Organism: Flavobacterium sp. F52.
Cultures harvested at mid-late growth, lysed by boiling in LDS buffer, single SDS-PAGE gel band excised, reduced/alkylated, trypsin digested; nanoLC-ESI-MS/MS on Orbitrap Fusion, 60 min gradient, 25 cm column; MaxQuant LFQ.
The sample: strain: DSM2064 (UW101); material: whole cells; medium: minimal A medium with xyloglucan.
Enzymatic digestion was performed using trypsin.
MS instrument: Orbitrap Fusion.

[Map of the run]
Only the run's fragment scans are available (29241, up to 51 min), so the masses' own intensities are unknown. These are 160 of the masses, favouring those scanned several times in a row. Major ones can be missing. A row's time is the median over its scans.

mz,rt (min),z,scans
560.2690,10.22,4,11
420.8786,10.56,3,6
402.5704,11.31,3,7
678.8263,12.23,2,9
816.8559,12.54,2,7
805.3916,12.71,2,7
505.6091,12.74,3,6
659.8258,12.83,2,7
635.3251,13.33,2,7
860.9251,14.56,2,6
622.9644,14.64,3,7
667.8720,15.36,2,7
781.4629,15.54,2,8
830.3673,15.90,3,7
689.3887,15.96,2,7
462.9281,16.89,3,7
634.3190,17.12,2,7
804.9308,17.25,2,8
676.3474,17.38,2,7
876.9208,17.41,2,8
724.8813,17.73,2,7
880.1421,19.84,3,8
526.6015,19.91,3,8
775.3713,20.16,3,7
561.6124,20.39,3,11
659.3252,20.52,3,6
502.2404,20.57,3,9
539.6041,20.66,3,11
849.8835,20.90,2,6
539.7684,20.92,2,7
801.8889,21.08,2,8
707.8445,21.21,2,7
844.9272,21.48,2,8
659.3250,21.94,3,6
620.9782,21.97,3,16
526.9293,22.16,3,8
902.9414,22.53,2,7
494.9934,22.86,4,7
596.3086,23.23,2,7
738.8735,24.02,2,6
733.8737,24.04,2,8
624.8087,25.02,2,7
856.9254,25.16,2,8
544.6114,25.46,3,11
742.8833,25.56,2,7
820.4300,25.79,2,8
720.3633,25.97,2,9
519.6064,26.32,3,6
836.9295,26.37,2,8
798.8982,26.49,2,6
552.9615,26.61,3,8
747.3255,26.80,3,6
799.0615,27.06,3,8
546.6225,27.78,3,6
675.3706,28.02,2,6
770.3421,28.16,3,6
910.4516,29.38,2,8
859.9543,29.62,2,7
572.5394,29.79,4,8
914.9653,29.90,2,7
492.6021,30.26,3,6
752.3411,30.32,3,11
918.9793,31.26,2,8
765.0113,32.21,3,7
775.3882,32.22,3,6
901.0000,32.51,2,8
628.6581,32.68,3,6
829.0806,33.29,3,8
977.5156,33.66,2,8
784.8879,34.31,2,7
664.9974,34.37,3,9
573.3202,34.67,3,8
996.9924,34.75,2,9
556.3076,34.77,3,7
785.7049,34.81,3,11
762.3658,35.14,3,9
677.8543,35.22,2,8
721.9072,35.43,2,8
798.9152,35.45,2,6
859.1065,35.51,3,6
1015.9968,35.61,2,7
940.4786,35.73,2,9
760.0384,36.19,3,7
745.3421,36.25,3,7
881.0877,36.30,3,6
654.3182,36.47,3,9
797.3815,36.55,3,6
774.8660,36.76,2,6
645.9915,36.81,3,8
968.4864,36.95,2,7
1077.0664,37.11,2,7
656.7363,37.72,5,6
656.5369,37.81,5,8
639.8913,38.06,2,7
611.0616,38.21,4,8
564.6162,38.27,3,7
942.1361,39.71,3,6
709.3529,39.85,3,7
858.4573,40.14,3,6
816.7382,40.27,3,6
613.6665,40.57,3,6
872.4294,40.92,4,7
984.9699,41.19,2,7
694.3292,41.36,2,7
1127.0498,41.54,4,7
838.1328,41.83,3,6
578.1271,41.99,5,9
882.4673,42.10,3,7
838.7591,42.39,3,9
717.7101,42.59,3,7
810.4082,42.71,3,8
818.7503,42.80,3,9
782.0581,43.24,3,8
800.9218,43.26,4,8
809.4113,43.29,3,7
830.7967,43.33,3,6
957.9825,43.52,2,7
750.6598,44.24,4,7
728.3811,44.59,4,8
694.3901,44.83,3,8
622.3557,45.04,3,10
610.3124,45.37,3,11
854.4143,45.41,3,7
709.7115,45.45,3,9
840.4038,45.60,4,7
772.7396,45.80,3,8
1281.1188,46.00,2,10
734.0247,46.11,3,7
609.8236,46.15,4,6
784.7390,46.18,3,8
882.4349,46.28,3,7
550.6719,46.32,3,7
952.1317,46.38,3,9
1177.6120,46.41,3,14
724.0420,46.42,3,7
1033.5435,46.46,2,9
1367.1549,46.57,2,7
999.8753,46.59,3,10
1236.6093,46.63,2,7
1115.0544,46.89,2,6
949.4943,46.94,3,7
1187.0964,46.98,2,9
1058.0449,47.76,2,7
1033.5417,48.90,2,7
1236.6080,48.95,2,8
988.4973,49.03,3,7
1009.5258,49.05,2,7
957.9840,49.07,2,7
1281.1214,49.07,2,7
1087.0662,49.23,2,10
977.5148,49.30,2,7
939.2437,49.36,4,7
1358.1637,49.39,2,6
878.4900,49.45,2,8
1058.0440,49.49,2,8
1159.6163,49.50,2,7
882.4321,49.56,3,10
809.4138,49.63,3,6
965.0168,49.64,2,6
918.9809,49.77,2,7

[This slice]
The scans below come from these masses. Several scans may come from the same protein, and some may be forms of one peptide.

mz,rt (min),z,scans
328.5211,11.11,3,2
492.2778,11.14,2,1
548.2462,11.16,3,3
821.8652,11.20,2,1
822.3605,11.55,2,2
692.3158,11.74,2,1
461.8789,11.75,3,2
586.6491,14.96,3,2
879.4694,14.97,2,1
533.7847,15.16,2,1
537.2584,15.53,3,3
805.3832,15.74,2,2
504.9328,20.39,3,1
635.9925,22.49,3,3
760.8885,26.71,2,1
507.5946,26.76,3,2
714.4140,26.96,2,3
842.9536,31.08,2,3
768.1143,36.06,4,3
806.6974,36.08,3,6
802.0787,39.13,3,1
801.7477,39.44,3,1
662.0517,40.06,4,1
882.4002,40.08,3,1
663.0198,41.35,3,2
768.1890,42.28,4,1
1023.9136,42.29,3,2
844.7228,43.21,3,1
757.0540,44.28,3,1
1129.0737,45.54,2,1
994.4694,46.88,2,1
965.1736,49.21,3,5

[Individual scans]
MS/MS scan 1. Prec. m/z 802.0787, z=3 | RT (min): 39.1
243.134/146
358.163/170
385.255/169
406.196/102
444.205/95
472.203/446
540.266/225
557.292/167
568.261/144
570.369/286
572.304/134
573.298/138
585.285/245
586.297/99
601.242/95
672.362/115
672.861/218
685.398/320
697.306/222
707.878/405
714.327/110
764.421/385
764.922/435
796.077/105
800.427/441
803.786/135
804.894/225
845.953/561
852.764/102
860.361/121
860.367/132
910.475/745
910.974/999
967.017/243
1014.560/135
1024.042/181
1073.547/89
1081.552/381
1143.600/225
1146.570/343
Proposed peptide: IEDNLEYIATVETIDN[Deamidated]GKPIR, probability 0.99
Fragment annotation: 243.13: b2, 358.16: b3, 385.26: y3, 406.20: internal LEY, 472.20: b4, 557.29: a5, 568.26: b5-NH3, 570.37: y5, 572.30: y10++, 585.29: b5, 672.36: y12++, 685.40: y6, 697.31: b6-NH3, 707.88: y13++, 714.33: b6, 764.42: y14++, 764.92: y14++ 13C, 796.08: parent-H2O+++, 800.43: y7, 845.95: y15++, 860.37: b7-NH3, 910.48: y16++, 910.97: y16++ 13C, 967.02: y17++, 1014.56: y9, 1024.04: y18++, 1081.55: y19++, 1143.60: y10

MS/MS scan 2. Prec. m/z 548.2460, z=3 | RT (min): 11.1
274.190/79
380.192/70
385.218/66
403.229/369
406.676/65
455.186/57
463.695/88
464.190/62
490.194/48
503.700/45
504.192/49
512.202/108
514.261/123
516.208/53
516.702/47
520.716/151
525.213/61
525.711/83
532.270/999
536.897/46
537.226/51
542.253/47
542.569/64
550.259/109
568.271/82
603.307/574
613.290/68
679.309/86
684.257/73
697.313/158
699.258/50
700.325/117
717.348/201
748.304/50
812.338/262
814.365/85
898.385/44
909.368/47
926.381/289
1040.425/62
Proposed peptide: IEHSTEDNNAEEVR, probability 0.99
Fragment annotation: 274.19: y2, 380.19: b3, 385.22: y3-H2O, 403.23: y3, 406.68: b7++, 455.19: b8-NH3++, 463.70: b8++, 512.20: b9-NH3++, 514.26: y4-H2O, 520.72: b9++, 532.27: y4, 542.57: parent-NH3+++, 550.26: b5-H2O, 568.27: b5, 603.31: y5, 679.31: b6-H2O, 697.31: b6, 700.33: y6-NH3, 717.35: y6, 812.34: b7, 814.37: y7-NH3, 898.39: a8, 926.38: b8, 1040.43: b9

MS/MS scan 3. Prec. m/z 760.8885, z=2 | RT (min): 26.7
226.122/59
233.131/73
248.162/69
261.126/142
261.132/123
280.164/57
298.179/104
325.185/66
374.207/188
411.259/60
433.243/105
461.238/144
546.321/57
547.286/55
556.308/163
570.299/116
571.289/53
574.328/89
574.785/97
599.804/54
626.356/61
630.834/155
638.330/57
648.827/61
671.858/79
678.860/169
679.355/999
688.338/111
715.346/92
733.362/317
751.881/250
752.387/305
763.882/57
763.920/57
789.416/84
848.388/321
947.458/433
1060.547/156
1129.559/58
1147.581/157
Proposed peptide: YPISIVDYHGQTK, probability 0.99
Fragment annotation: 233.13: a2, 248.16: y2, 261.13: b2, 280.16: internal PIS-H2O, 298.18: internal PIS, 374.21: b3, 411.26: internal PISI, 433.24: y4, 461.24: b4, 556.31: b5-H2O, 570.30: y5, 574.33: b5, 630.83: y11++, 679.36: y12++, 715.35: y6-H2O, 733.36: y6, 751.88: parent-H2O++, 752.39: parent-NH3++, 848.39: y7, 947.46: y8, 1060.55: y9, 1129.56: y10-H2O, 1147.58: y10

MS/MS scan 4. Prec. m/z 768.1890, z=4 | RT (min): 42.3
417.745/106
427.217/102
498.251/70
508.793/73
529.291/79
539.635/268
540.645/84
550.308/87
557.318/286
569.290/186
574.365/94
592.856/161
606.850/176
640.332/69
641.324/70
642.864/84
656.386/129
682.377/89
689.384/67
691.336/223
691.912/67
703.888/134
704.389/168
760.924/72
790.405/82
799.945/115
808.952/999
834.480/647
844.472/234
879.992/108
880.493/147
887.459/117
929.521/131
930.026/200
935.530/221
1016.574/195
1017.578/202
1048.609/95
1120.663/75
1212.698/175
Proposed peptide: LLVPIHDLDPVVAAPLTDAALTPYSAIKR, probability 0.90
Fragment annotation: 417.75: y7++, 427.22: internal PLTD, 498.25: internal PLTDA, 508.79: b9++, 539.64: y15+++, 557.32: b10++, 569.29: internal PLTDAA, 574.37: y5, 606.85: b11++, 656.39: b12++, 691.34: internal PIHDLD, 691.91: b13++, 703.89: y13++, 704.39: y13++ 13C, 799.95: y15-H2O++, 808.95: y15++, 834.48: y7, 844.47: y16++, 879.99: y17++, 880.49: y17++ 13C, 929.52: y18++, 930.03: y18++ 13C, 935.53: y8, 1016.57: b9, 1017.58: b9 13C, 1048.61: y9, 1212.70: b11

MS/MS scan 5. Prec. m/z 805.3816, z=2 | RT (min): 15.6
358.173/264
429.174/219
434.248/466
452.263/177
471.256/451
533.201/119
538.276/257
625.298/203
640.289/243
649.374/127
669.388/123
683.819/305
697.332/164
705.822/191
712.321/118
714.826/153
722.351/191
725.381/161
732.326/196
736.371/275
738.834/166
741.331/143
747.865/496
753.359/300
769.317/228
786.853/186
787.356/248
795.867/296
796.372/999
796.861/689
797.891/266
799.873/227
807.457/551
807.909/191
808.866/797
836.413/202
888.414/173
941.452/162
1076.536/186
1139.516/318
Proposed peptide: DKNIGGHTFGGYSEK, probability 0.99
Fragment annotation: 358.17: b3, 471.26: b4, 640.29: y6, 683.82: y13++, 722.35: b7, 732.33: b14++, 747.87: y14++, 787.36: y7, 796.37: parent-H2O++, 796.86: parent-NH3++, 888.41: y8, 1139.52: y11

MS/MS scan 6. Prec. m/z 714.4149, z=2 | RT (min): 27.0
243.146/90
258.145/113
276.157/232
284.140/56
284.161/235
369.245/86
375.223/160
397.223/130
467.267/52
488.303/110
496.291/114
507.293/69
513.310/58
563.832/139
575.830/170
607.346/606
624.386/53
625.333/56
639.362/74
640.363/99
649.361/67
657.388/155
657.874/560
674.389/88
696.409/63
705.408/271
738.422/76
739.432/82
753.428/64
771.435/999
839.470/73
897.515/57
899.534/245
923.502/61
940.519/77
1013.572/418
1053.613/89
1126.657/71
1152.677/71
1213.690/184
Proposed peptide: LTSINKPWLVEK, probability 0.99
Fragment annotation: 243.15: internal NK, 258.15: y2-H2O, 276.16: y2, 284.14: internal PW, 284.16: b3-H2O, 375.22: y3, 397.22: internal PWL, 488.30: y4, 496.29: internal PWLV, 507.29: y8++, 563.83: y9++, 607.35: y10++, 625.33: internal PWLVE, 640.36: b6-NH3, 649.36: y11-NH3++, 657.39: b6, 657.87: y11++, 674.39: y5, 705.41: parent-H2O++, 753.43: y6-H2O, 771.44: y6, 899.53: y7, 923.50: b8-NH3, 940.52: b8, 1013.57: y8, 1053.61: b9, 1126.66: y9, 1152.68: b10, 1213.69: y10

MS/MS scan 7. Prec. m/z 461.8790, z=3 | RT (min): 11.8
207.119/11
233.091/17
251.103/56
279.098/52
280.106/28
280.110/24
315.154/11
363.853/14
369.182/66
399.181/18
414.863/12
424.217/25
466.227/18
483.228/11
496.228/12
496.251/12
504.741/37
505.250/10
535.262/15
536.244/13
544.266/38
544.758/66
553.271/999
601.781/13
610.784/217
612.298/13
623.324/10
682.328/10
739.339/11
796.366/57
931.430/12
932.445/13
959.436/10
Proposed peptide: YDPNRDAQGGYK, probability 0.90
Fragment annotation: 251.10: a2, 279.10: b2, 369.18: y10+++, 424.22: y4, 483.23: internal DPNR, 496.23: y9-NH3++, 504.74: y9++, 544.27: y10-H2O++, 544.76: y10-NH3++, 553.27: y10++, 601.78: y11-H2O++, 610.78: y11++, 623.32: y6, 682.33: internal PNRDAQ

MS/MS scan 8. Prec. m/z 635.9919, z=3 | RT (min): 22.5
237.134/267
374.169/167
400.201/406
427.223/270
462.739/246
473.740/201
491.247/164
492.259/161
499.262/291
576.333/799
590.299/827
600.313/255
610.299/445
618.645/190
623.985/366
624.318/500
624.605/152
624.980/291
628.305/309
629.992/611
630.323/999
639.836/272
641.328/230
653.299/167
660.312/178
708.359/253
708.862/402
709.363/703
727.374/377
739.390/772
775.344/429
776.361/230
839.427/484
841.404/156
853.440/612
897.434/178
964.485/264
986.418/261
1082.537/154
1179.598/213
Proposed peptide: EVYVHVPTGANYSDVKK, probability 0.99
Fragment annotation: 237.13: internal VH, 374.17: b3-H2O, 427.22: y7++, 462.74: y8++, 491.25: b4, 499.26: internal VYVH, 576.33: y5, 590.30: y11++, 600.31: a5, 610.30: b5-H2O, 628.31: b5, 629.99: parent-H2O+++, 630.32: parent-NH3+++, 639.84: y12++, 708.36: y13++, 708.86: y13++ 13C, 709.36: b6-H2O, 727.37: b6, 739.39: y6, 839.43: y15++, 853.44: y7, 964.49: b9-H2O, 1082.54: y10, 1179.60: y11

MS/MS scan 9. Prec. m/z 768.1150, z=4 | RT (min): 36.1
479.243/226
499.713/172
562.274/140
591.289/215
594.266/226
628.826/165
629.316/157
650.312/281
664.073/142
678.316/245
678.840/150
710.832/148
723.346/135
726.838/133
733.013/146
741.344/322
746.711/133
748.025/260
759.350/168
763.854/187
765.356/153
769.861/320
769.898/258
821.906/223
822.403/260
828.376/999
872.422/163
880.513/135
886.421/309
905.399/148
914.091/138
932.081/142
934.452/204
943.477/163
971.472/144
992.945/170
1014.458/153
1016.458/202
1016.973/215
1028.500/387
Proposed peptide: TKVEEHENFKGTLEELGNWSFDGSSTK, probability 0.90
Protein: Glutamine synthetase (NU08_3716, A0A444VVB2, Flavobacterium anhuiense)
Fragment annotation: 479.24: y5, 591.29: b15+++, 594.27: y6, 650.31: b11++, 710.83: y25++++, 741.34: y7, 748.03: b19+++, 763.85: parent-NH3++++, 821.91: b14++, 822.40: b14++ 13C, 828.38: y8, 886.42: b15++, 934.45: b16-NH3++, 971.47: b17++, 1014.46: y9, 1028.50: b18++

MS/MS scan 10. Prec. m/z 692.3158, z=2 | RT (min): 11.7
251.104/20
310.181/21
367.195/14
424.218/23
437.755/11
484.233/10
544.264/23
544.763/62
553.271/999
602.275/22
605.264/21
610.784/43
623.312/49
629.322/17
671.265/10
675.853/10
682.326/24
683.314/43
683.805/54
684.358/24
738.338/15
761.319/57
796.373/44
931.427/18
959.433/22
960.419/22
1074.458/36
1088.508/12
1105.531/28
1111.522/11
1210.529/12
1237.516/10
The same neutral mass as scan 7, at another charge and at about the same time. Shared peaks include that scan's y4, y6, y10++ and y11++.
Proposed peptide: YDPNRDAQGGYK, probability 0.99
Fragment annotation: 251.10: a2, 367.20: y3, 424.22: y4, 544.26: y10-H2O++, 544.76: y10-NH3++, 553.27: y10++, 602.28: y11-NH3++, 610.78: y11++, 623.31: y6, 682.33: internal PNRDAQ, 683.31: parent-H2O++, 683.81: parent-NH3++, 738.34: y7, 761.32: b6, 960.42: b8, 1074.46: b10, 1088.51: y10-NH3, 1105.53: y10, 1237.52: b11

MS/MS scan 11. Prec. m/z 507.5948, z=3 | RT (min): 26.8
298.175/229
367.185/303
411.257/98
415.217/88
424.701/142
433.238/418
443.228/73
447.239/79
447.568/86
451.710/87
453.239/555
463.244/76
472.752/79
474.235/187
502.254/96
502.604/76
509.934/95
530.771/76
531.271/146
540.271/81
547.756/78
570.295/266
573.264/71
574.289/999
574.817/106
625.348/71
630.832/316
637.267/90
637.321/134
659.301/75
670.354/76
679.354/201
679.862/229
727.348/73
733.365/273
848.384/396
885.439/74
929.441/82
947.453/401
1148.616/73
The same neutral mass as scan 3, at another charge and at about the same time. Recurring here: that scan's y4, y5, y6, y7, y8, y11++ and y12++.
Proposed peptide: YPISIVDYHGQTK, probability 0.99
Fragment annotation: 298.18: internal PIS, 367.19: y6++, 411.26: internal PISI, 415.22: internal SIVD, 424.70: y7++, 433.24: y4, 443.23: b4-H2O, 453.24: y12+++, 474.24: y8++, 530.77: y9++, 570.30: y5, 574.29: y10++, 630.83: y11++, 637.32: b11++, 670.35: y12-H2O++, 679.35: y12++, 679.86: y12++ 13C, 733.37: y6, 848.38: y7, 929.44: y8-H2O, 947.45: y8

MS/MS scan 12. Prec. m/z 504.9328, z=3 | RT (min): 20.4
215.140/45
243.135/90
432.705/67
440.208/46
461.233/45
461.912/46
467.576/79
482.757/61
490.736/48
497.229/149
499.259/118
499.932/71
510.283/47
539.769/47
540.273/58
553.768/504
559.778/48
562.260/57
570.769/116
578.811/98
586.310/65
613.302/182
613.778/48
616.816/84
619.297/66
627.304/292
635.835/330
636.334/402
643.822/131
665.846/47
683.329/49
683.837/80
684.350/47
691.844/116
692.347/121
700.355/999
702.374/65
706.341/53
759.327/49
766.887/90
Proposed peptide: IENHRDNLNFLK, probability 0.98
Protein: Magnesium transport protein CorA (corA, A0ABY0LG41, Flavobacterium anhuiense)
Fragment annotation: 215.14: a2, 243.14: b2, 440.21: b7++, 499.26: parent-NH3+++, 510.28: y8++, 553.77: b9++, 578.81: y9++, 627.30: b10++, 635.84: y10++, 636.33: y10++ 13C, 683.84: b11++, 691.84: y11-NH3++, 692.35: y11-NH3++ 13C, 700.36: y11++

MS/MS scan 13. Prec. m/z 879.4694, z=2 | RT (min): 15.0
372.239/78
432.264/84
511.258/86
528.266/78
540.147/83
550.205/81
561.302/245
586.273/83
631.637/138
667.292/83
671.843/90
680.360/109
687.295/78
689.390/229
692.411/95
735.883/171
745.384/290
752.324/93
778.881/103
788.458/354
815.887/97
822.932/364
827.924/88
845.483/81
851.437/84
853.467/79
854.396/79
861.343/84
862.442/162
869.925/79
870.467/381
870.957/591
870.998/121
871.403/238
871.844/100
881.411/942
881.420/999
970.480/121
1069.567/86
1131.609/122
Proposed peptide: IGVETQNEVVKEEKR, probability 0.99
Fragment annotation: 432.26: y3, 561.30: y4, 671.84: y11-NH3++, 680.36: y11++, 689.39: y5, 735.88: y12-H2O++, 788.46: y6, 822.93: y14++, 854.40: b8-NH3, 870.47: parent-H2O++, 870.96: parent-NH3++, 871.40: b8, 970.48: b9, 1069.57: b10

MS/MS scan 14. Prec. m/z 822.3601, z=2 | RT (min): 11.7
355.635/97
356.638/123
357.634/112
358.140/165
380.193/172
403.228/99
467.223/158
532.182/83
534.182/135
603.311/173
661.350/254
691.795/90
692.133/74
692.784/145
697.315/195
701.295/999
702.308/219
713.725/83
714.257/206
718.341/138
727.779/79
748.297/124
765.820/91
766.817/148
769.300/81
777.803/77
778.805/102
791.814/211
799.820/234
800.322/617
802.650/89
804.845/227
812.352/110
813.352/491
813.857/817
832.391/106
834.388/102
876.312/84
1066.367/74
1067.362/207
Relative to scan 2, this peptide measures about 0.99 Da heavier. The peaks in common include that scan's b3, b6, b7, y3 and y5. Moved by the same mass: scan 2's y6 to 718.34.
Proposed peptide: IEHSTEDNN[Deamidated]AEEVR, probability 0.95
Fragment annotation: 380.19: b3, 403.23: y3, 467.22: b4, 603.31: y5, 692.78: y12-NH3++, 697.32: b6, 701.30: y12++, 718.34: y6, 765.82: y13++, 812.35: b7, 813.35: parent-H2O++, 813.86: parent-NH3++, 832.39: y7

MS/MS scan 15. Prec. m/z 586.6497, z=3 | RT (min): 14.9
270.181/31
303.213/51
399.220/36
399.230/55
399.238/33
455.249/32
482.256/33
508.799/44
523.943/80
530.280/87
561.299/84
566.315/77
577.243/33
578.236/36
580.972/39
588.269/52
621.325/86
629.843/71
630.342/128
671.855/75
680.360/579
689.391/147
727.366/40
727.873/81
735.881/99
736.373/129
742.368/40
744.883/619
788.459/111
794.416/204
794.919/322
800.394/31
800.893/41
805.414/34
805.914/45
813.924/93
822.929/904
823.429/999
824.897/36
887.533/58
Same neutral mass as scan 13, in a different charge state and at about the same time. The peaks in common include that scan's y4, y5, y6, y11++ and y14++.
Proposed peptide: IGVETQNEVVKEEKR, probability 0.99
Fragment annotation: 270.18: b3, 303.21: y2, 399.22: b4, 482.26: b5-H2O, 561.30: y4, 580.97: parent-NH3+++, 621.33: y10-NH3++, 629.84: y10++, 671.86: y11-NH3++, 680.36: y11++, 689.39: y5, 735.88: y12-H2O++, 736.37: y12-NH3++, 742.37: b7, 744.88: y12++, 788.46: y6, 794.42: y13++, 794.92: y13++ 13C, 813.92: y14-H2O++, 822.93: y14++, 823.43: y14++ 13C, 887.53: y7

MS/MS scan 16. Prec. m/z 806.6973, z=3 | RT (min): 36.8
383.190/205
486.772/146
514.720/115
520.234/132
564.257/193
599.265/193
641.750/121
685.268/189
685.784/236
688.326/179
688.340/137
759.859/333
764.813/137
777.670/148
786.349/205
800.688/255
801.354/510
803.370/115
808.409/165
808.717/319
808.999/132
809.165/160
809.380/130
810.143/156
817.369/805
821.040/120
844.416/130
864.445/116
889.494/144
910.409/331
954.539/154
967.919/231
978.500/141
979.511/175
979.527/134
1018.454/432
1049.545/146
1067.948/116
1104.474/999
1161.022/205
Proposed peptide: PLGDTDWNGSGM[Oxidation]HANFSNNVLR, probability 0.90
Protein: Glutamine synthetase (NU08_3716, A0A444VVB2, Flavobacterium anhuiense)
Fragment annotation: 383.19: b4, 599.27: b6, 688.33: y12++, 800.69: parent-H2O+++, 817.37: y15++, 910.41: y16++, 967.92: y17++, 1018.45: y18++, 1104.47: y20++, 1161.02: y21++

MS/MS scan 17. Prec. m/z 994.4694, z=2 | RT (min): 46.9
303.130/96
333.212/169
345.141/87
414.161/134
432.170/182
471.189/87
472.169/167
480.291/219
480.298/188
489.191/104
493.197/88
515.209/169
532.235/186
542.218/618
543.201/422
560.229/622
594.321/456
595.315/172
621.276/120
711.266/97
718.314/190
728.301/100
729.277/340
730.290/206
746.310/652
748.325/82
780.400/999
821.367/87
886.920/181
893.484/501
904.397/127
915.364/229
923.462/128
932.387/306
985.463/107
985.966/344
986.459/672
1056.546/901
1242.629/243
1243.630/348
Proposed peptide: TNSEGAWWYIWNFVSK, probability 0.99
Fragment annotation: 303.13: b3, 333.21: y3, 345.14: internal SEGA, 414.16: b4-H2O, 432.17: b4, 472.17: b5-NH3, 489.19: b5, 532.24: a6, 542.22: b6-H2O, 543.20: b6-NH3, 560.23: b6, 594.32: y5, 718.31: a7, 728.30: b7-H2O, 729.28: b7-NH3, 746.31: b7, 780.40: y6, 886.92: y14++, 893.48: y7, 904.40: a8, 915.36: b8-NH3, 932.39: b8, 985.46: parent-H2O++, 1056.55: y8, 1242.63: y9, 1243.63: y9 13C

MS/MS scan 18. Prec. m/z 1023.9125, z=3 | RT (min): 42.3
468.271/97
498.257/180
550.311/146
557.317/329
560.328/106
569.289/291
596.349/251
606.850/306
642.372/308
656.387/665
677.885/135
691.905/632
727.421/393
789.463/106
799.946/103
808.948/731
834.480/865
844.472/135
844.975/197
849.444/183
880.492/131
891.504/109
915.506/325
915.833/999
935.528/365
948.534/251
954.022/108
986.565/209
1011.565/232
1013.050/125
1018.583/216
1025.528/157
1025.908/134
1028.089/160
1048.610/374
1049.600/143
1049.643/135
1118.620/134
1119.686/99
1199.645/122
Same neutral mass as scan 4, at another charge and at about the same time. Shared peaks include that scan's b11++, b12++, b13++, y7, y8, y9, y15++ and y16++.
Proposed peptide: LLVPIHDLDPVVAAPLTDAALTPYSAIKR, probability 0.90
Fragment annotation: 468.27: y8++, 498.26: internal PLTDA, 557.32: b10++, 560.33: y10++, 569.29: internal PLTDAA, 606.85: b11++, 656.39: b12++, 691.91: b13++, 727.42: b14++, 799.95: y15-H2O++, 808.95: y15++, 834.48: y7, 844.47: y16++, 844.98: y16++ 13C, 915.51: y26+++, 915.83: y26+++ 13C, 935.53: y8, 1011.57: b20++, 1018.58: y20-H2O++, 1048.61: y9, 1118.62: b22++

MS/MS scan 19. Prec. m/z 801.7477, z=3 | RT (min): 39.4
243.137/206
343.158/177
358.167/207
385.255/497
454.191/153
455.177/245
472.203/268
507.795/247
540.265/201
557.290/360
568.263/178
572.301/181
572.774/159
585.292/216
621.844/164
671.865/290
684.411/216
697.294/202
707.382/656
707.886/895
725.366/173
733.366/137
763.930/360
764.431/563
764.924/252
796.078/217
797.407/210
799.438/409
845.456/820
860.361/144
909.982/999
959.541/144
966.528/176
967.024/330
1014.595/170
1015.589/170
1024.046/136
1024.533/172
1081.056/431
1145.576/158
Compared with scan 1, the neutral mass is about 0.99 Da lighter. Shared peaks include scan 1's b2, b3, b4, b5 and y3. Shifted by that mass, divided by the ion's charge: that scan's y6 to 684.41, y7 to 799.44, y12++ to 671.87, y13++ to 707.38, y14++ to 763.93.
Proposed peptide: IEDNLEYIATVETIDNGKPIR, probability 0.99
Fragment annotation: 243.14: b2, 343.16: internal DNL, 358.17: b3, 385.26: y3, 454.19: b4-H2O, 455.18: b4-NH3, 472.20: b4, 557.29: a5, 568.26: b5-NH3, 585.29: b5, 671.87: y12++, 684.41: y6, 697.29: b6-NH3, 707.38: y13++, 707.89: y13++ 13C, 763.93: y14++, 764.43: y14++ 13C, 796.08: parent-NH3+++, 799.44: y7, 845.46: y15++, 860.36: b7-NH3, 909.98: y16++, 966.53: y17++, 967.02: y17++ 13C, 1081.06: y19++, 1145.58: y20++

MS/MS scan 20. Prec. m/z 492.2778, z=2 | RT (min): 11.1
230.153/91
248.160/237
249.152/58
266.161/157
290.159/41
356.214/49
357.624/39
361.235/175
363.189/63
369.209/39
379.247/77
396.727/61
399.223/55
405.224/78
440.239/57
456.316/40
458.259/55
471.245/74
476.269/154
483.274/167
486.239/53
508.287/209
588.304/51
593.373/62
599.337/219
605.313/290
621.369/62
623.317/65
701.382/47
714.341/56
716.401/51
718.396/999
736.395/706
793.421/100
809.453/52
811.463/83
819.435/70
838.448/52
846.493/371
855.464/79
Proposed peptide: HKIEIDTK, probability 0.99
Fragment annotation: 230.15: y2-H2O, 248.16: y2, 266.16: b2, 361.24: b3-H2O, 363.19: y3, 379.25: b3, 458.26: y4-H2O, 471.25: internal IEID, 476.27: y4, 483.27: parent-H2O++, 508.29: b4, 593.37: a5, 605.31: y5, 621.37: b5, 718.40: y6, 736.40: b6, 819.44: b7-H2O, 846.49: y7

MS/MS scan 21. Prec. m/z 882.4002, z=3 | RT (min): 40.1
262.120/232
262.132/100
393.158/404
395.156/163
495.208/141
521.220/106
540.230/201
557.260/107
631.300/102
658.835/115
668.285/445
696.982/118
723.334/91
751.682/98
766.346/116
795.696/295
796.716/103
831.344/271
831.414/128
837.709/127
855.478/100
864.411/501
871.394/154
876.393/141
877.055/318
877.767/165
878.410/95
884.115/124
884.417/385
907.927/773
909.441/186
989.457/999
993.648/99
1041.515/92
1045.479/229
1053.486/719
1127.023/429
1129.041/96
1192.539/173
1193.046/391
Proposed peptide: FNMFQYSPVSADHEFSAHFIDR, probability 0.90
Fragment annotation: 262.12: b2, 393.16: b3, 521.22: internal NMFQ, 540.23: b4, 668.29: b5, 751.68: y19+++, 766.35: y13++, 831.34: b6, 864.41: y15++, 876.39: parent-H2O+++, 907.93: y16++, 989.46: y17++, 1053.49: y18++, 1127.02: y19++, 1192.54: y20++, 1193.05: y20++ 13C

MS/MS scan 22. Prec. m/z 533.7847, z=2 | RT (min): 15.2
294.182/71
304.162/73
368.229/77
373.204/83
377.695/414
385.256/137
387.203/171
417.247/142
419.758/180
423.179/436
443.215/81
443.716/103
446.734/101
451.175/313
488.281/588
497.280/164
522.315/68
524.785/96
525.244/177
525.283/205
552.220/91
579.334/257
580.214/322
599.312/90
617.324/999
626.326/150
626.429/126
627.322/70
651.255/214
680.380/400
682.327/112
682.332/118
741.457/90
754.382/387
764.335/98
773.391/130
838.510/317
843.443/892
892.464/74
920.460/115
Proposed peptide: RKPDEFFK, probability 0.90
Fragment annotation: 294.18: y2, 387.20: b6++, 446.73: y7-H2O++, 497.28: b4, 524.79: parent-H2O++, 525.28: parent-NH3++, 626.33: b5, 773.39: b6, 892.46: y7-H2O, 920.46: b7

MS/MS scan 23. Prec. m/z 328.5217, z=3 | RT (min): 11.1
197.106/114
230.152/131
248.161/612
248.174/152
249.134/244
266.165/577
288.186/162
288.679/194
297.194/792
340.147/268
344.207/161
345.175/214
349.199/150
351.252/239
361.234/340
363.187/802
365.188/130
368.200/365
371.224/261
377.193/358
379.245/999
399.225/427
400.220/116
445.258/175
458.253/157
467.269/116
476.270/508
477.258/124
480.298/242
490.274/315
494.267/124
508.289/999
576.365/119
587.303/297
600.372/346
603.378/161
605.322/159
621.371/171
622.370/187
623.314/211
The same neutral mass as scan 20, at another charge and at about the same time. Shared peaks include that scan's b2, b3, b4, b5, y2, y3, y4 and y5.
Proposed peptide: HKIEIDTK, probability 0.99
Fragment annotation: 230.15: y2-H2O, 248.16: y2, 249.13: b2-NH3, 266.17: b2, 345.18: y3-H2O, 351.25: a3, 361.23: b3-H2O, 363.19: y3, 379.25: b3, 476.27: y4, 490.27: b4-H2O, 508.29: b4, 587.30: y5-H2O, 605.32: y5, 621.37: b5

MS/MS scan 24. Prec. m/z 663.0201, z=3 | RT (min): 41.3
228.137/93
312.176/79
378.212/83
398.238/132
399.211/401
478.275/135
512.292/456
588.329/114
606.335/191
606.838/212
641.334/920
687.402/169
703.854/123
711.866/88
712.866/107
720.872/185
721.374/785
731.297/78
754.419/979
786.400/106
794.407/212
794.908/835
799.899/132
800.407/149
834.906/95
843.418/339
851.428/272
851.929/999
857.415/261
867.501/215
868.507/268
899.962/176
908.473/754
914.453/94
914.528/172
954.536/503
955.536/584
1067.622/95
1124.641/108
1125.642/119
Proposed peptide: unidentified
A peptide near this m/z would explain some peaks: AVLNFNDSGLSILEISHR [z=3] - 312.18: y2, 398.24: b4, 399.21: y3, 512.29: y4, 641.33: y5, 754.42: y6, 867.50: y7, 954.54: y8, 1067.62: y9, 1124.64: y10

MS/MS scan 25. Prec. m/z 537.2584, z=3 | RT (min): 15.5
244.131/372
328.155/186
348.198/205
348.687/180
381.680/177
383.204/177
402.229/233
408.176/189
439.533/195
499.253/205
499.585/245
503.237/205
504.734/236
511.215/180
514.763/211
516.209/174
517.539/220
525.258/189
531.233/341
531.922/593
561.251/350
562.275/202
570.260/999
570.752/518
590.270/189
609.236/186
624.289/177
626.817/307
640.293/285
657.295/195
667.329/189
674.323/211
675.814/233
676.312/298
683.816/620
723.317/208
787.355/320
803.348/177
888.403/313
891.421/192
Same neutral mass as scan 5, at another charge and at about the same time. The peaks in common include scan 5's y6, y7, y8 and y13++.
Proposed peptide: DKNIGGHTFGGYSEK, probability 0.90
Fragment annotation: 244.13: b2, 561.25: y11-H2O++, 570.26: y11++, 624.29: b12++, 640.29: y6, 683.82: y13++, 723.32: b14-H2O++, 787.36: y7, 888.40: y8

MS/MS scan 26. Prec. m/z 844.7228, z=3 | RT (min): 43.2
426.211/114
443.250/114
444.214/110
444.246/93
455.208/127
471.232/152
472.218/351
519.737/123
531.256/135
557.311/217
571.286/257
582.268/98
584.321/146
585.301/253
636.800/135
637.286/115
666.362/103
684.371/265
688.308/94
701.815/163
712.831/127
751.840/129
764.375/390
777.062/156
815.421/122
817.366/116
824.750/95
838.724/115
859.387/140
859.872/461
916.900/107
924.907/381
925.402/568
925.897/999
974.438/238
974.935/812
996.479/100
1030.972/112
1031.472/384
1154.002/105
Proposed peptide: IN[Deamidated]GWLVMSEVMYADGTPHPSNGR, probability 0.60; else INGWLVMSEVMYADGTPHPSN[Deamidated]GR, probability 0.15
Localization is not certain.
Protein: Glutamine synthetase (NU08_3716, A0A444VVB2, Flavobacterium anhuiense), if the peptide is right
Fragment annotation (best match): 472.22: b4, 557.31: a5, 585.30: b5, 666.36: b6-H2O, 684.37: b6, 701.82: y13++, 764.38: y7, 815.42: b7, 838.72: parent-H2O+++, 859.39: y16++, 924.91: y17++, 925.40: y17++ 13C, 925.90: y17++ 13C2, 974.44: y18++, 1030.97: y19++, 1031.47: b9

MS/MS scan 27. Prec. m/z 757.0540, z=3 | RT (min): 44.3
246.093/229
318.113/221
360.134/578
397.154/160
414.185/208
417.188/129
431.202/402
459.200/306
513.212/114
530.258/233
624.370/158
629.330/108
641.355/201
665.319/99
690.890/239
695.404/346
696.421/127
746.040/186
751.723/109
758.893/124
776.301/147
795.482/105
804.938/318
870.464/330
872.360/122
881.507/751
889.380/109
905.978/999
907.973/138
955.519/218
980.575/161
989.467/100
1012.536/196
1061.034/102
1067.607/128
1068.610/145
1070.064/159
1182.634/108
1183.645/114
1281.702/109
Proposed peptide: MNNVAMDIVVDSVSVATTFKK, probability 0.99
Fragment annotation: 246.09: b2, 318.11: internal AMD, 360.13: b3, 459.20: b4, 513.21: b5-NH3, 624.37: y5, 641.36: y12++, 690.89: y13++, 695.40: y6, 776.30: b7, 804.94: y15++, 870.46: y16++, 872.36: b8-NH3, 881.51: y8, 889.38: b8, 905.98: y17++, 955.52: y18++, 980.58: y9, 1012.54: y19++, 1061.03: y20-NH3++, 1067.61: y10, 1068.61: y10 13C, 1182.63: y11, 1183.65: y11 13C, 1281.70: y12

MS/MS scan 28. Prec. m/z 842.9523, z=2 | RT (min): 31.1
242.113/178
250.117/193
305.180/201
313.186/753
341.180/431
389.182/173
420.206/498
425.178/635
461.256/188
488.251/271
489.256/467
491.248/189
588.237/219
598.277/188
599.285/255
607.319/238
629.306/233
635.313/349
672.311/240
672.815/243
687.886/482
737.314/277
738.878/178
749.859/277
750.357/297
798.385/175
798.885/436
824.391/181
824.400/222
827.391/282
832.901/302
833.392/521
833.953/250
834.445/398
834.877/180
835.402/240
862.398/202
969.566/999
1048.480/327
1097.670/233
Proposed peptide: FYNYKPNNIALSLK, probability 0.90
Protein: HTH-type transcriptional regulator DegA (degA_2, A0AAC9D0T6, Flavobacterium anhuiense)
Fragment annotation: 425.18: b3, 588.24: b4, 687.89: y12++, 833.95: parent-H2O++, 834.45: parent-NH3++, 969.57: y9, 1097.67: y10

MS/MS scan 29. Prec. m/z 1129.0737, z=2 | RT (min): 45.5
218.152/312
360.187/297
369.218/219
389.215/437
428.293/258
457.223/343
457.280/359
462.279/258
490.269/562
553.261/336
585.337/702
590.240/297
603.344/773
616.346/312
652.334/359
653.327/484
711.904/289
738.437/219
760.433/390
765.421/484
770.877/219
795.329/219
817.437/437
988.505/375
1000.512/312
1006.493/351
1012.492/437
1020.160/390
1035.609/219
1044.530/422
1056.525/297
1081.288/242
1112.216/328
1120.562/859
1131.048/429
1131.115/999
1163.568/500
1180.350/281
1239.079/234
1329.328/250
Proposed peptide: GIFATLYTLC[Carbamidomethyl]DDSLEQLVAK, probability 0.60
Fragment annotation: 218.15: y2, 389.22: b4, 490.27: b5, 585.34: b6-H2O, 603.34: b6, 1120.56: parent-NH3++

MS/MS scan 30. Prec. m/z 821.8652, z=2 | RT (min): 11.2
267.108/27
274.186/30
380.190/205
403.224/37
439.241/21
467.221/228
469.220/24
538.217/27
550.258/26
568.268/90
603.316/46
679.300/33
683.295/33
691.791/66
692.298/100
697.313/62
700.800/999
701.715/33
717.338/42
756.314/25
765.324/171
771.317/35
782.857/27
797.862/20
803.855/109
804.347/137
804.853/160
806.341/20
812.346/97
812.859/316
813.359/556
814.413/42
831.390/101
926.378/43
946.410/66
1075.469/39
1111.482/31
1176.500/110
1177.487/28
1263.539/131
The same neutral mass as scan 2, in a different charge state and at about the same time. The peaks in common include scan 2's b5, b6, b7, b8, y2, y3, y5 and y6.
Proposed peptide: IEHSTEDNNAEEVR, probability 0.99
Fragment annotation: 267.11: internal EH, 274.19: y2, 380.19: b3, 403.22: y3, 467.22: b4, 550.26: b5-H2O, 568.27: b5, 603.32: y5, 679.30: b6-H2O, 691.79: y12-H2O++, 692.30: y12-NH3++, 697.31: b6, 700.80: y12++, 717.34: y6, 756.31: y13-H2O++, 765.32: y13++, 812.35: b7, 812.86: parent-H2O++, 813.36: parent-NH3++, 831.39: y7, 926.38: b8, 946.41: y8, 1075.47: y9, 1176.50: y10, 1263.54: y11

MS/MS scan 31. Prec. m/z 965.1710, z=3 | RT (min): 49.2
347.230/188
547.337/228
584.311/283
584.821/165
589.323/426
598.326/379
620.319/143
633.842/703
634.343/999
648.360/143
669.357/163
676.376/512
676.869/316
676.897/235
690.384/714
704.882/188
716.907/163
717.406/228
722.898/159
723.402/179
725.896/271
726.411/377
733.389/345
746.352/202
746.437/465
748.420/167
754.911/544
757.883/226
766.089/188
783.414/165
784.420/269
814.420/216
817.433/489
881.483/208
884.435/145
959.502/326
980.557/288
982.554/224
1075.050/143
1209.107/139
Proposed peptide: VLHDGIFVVGSAALAGGSYDFAGAASLLSK, probability 0.90
Fragment annotation: 347.23: y3, 547.34: y5, 589.32: b12-H2O++, 598.33: b12++, 633.84: b13++, 634.34: b13++ 13C, 690.38: b14++, 716.91: b15-H2O++, 717.41: b15-H2O++ 13C, 725.90: b15++, 746.44: y8, 757.88: y16++, 814.42: y17++, 817.43: b18-H2O++, 881.48: b8, 959.50: parent-NH3+++, 980.56: b9

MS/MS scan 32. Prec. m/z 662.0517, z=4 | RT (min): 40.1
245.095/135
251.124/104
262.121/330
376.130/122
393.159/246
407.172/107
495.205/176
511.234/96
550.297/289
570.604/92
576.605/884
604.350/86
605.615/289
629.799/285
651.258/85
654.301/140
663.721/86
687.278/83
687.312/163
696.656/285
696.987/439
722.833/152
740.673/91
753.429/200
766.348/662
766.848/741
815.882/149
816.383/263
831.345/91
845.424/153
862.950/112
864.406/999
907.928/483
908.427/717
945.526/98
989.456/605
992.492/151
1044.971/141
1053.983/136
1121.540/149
Same neutral mass as scan 21, in a different charge state and at about the same time. Shared peaks include scan 21's b2, b3, b6, y13++, y15++, y16++ and y17++.
Proposed peptide: FNMFQYSPVSADHEFSAHFIDR, probability 0.99
Fragment annotation: 245.10: b2-NH3, 262.12: b2, 376.13: b3-NH3, 393.16: b3, 407.17: internal MFQ, 511.23: y13+++, 550.30: y4, 576.61: y15+++, 605.62: y16+++, 629.80: y10++, 651.26: b5-NH3, 687.31: y11++, 722.83: y12++, 766.35: y13++, 766.85: y13++ 13C, 815.88: y14++, 816.38: y14++ 13C, 831.35: b6, 845.42: y7, 864.41: y15++, 907.93: y16++, 908.43: y16++ 13C, 989.46: y17++, 992.49: y8, 1044.97: y18-NH3++, 1121.54: y9

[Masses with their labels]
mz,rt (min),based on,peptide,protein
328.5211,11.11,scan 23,HKIEIDTK,-
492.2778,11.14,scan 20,HKIEIDTK,-
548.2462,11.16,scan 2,IEHSTEDNNAEEVR,-
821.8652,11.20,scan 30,IEHSTEDNNAEEVR,-
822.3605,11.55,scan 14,IEHSTEDNN[Deamidated]AEEVR,-
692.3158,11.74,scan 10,YDPNRDAQGGYK,-
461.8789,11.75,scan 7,YDPNRDAQGGYK,-
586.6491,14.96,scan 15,IGVETQNEVVKEEKR,-
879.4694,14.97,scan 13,IGVETQNEVVKEEKR,-
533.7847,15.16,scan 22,RKPDEFFK,-
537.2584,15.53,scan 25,DKNIGGHTFGGYSEK,-
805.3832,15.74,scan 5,DKNIGGHTFGGYSEK,-
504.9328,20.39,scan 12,IENHRDNLNFLK,corA
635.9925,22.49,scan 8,EVYVHVPTGANYSDVKK,-
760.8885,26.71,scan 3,YPISIVDYHGQTK,-
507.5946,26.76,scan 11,YPISIVDYHGQTK,-
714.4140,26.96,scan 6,LTSINKPWLVEK,-
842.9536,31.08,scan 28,FYNYKPNNIALSLK,HTH-type transcriptional regulator DegA (A0AAC9D0T6)
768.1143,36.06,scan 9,TKVEEHENFKGTLEELGNWSFDGSSTK,Glutamine synthetase (A0A444VVB2)
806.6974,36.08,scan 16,PLGDTDWNGSGM[Oxidation]HANFSNNVLR,Glutamine synthetase (A0A444VVB2)
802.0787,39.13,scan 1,IEDNLEYIATVETIDN[Deamidated]GKPIR,-
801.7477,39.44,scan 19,IEDNLEYIATVETIDNGKPIR,-
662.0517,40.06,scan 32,FNMFQYSPVSADHEFSAHFIDR,-
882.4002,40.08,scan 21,FNMFQYSPVSADHEFSAHFIDR,-
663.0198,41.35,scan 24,unlabelled,-
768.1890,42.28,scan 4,LLVPIHDLDPVVAAPLTDAALTPYSAIKR,-
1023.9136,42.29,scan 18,LLVPIHDLDPVVAAPLTDAALTPYSAIKR,-
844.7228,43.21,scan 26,IN[Deamidated]GWLVMSEVMYADGTPHPSNGR (uncertain),"Glutamine synthetase (A0A444VVB2), if the peptide is right"
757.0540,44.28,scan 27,MNNVAMDIVVDSVSVATTFKK,-
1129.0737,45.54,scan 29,GIFATLYTLC[Carbamidomethyl]DDSLEQLVAK (uncertain),-
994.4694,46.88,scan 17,TNSEGAWWYIWNFVSK,-
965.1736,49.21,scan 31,VLHDGIFVVGSAALAGGSYDFAGAASLLSK,-

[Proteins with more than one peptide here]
- Scans 9 and 16: 2 peptides of Glutamine synthetase (NU08_3716, A0A444VVB2, Flavobacterium anhuiense). These scans cover residues 24-50 and 219-240 of its 338 residues. Scan 26 may belong here too.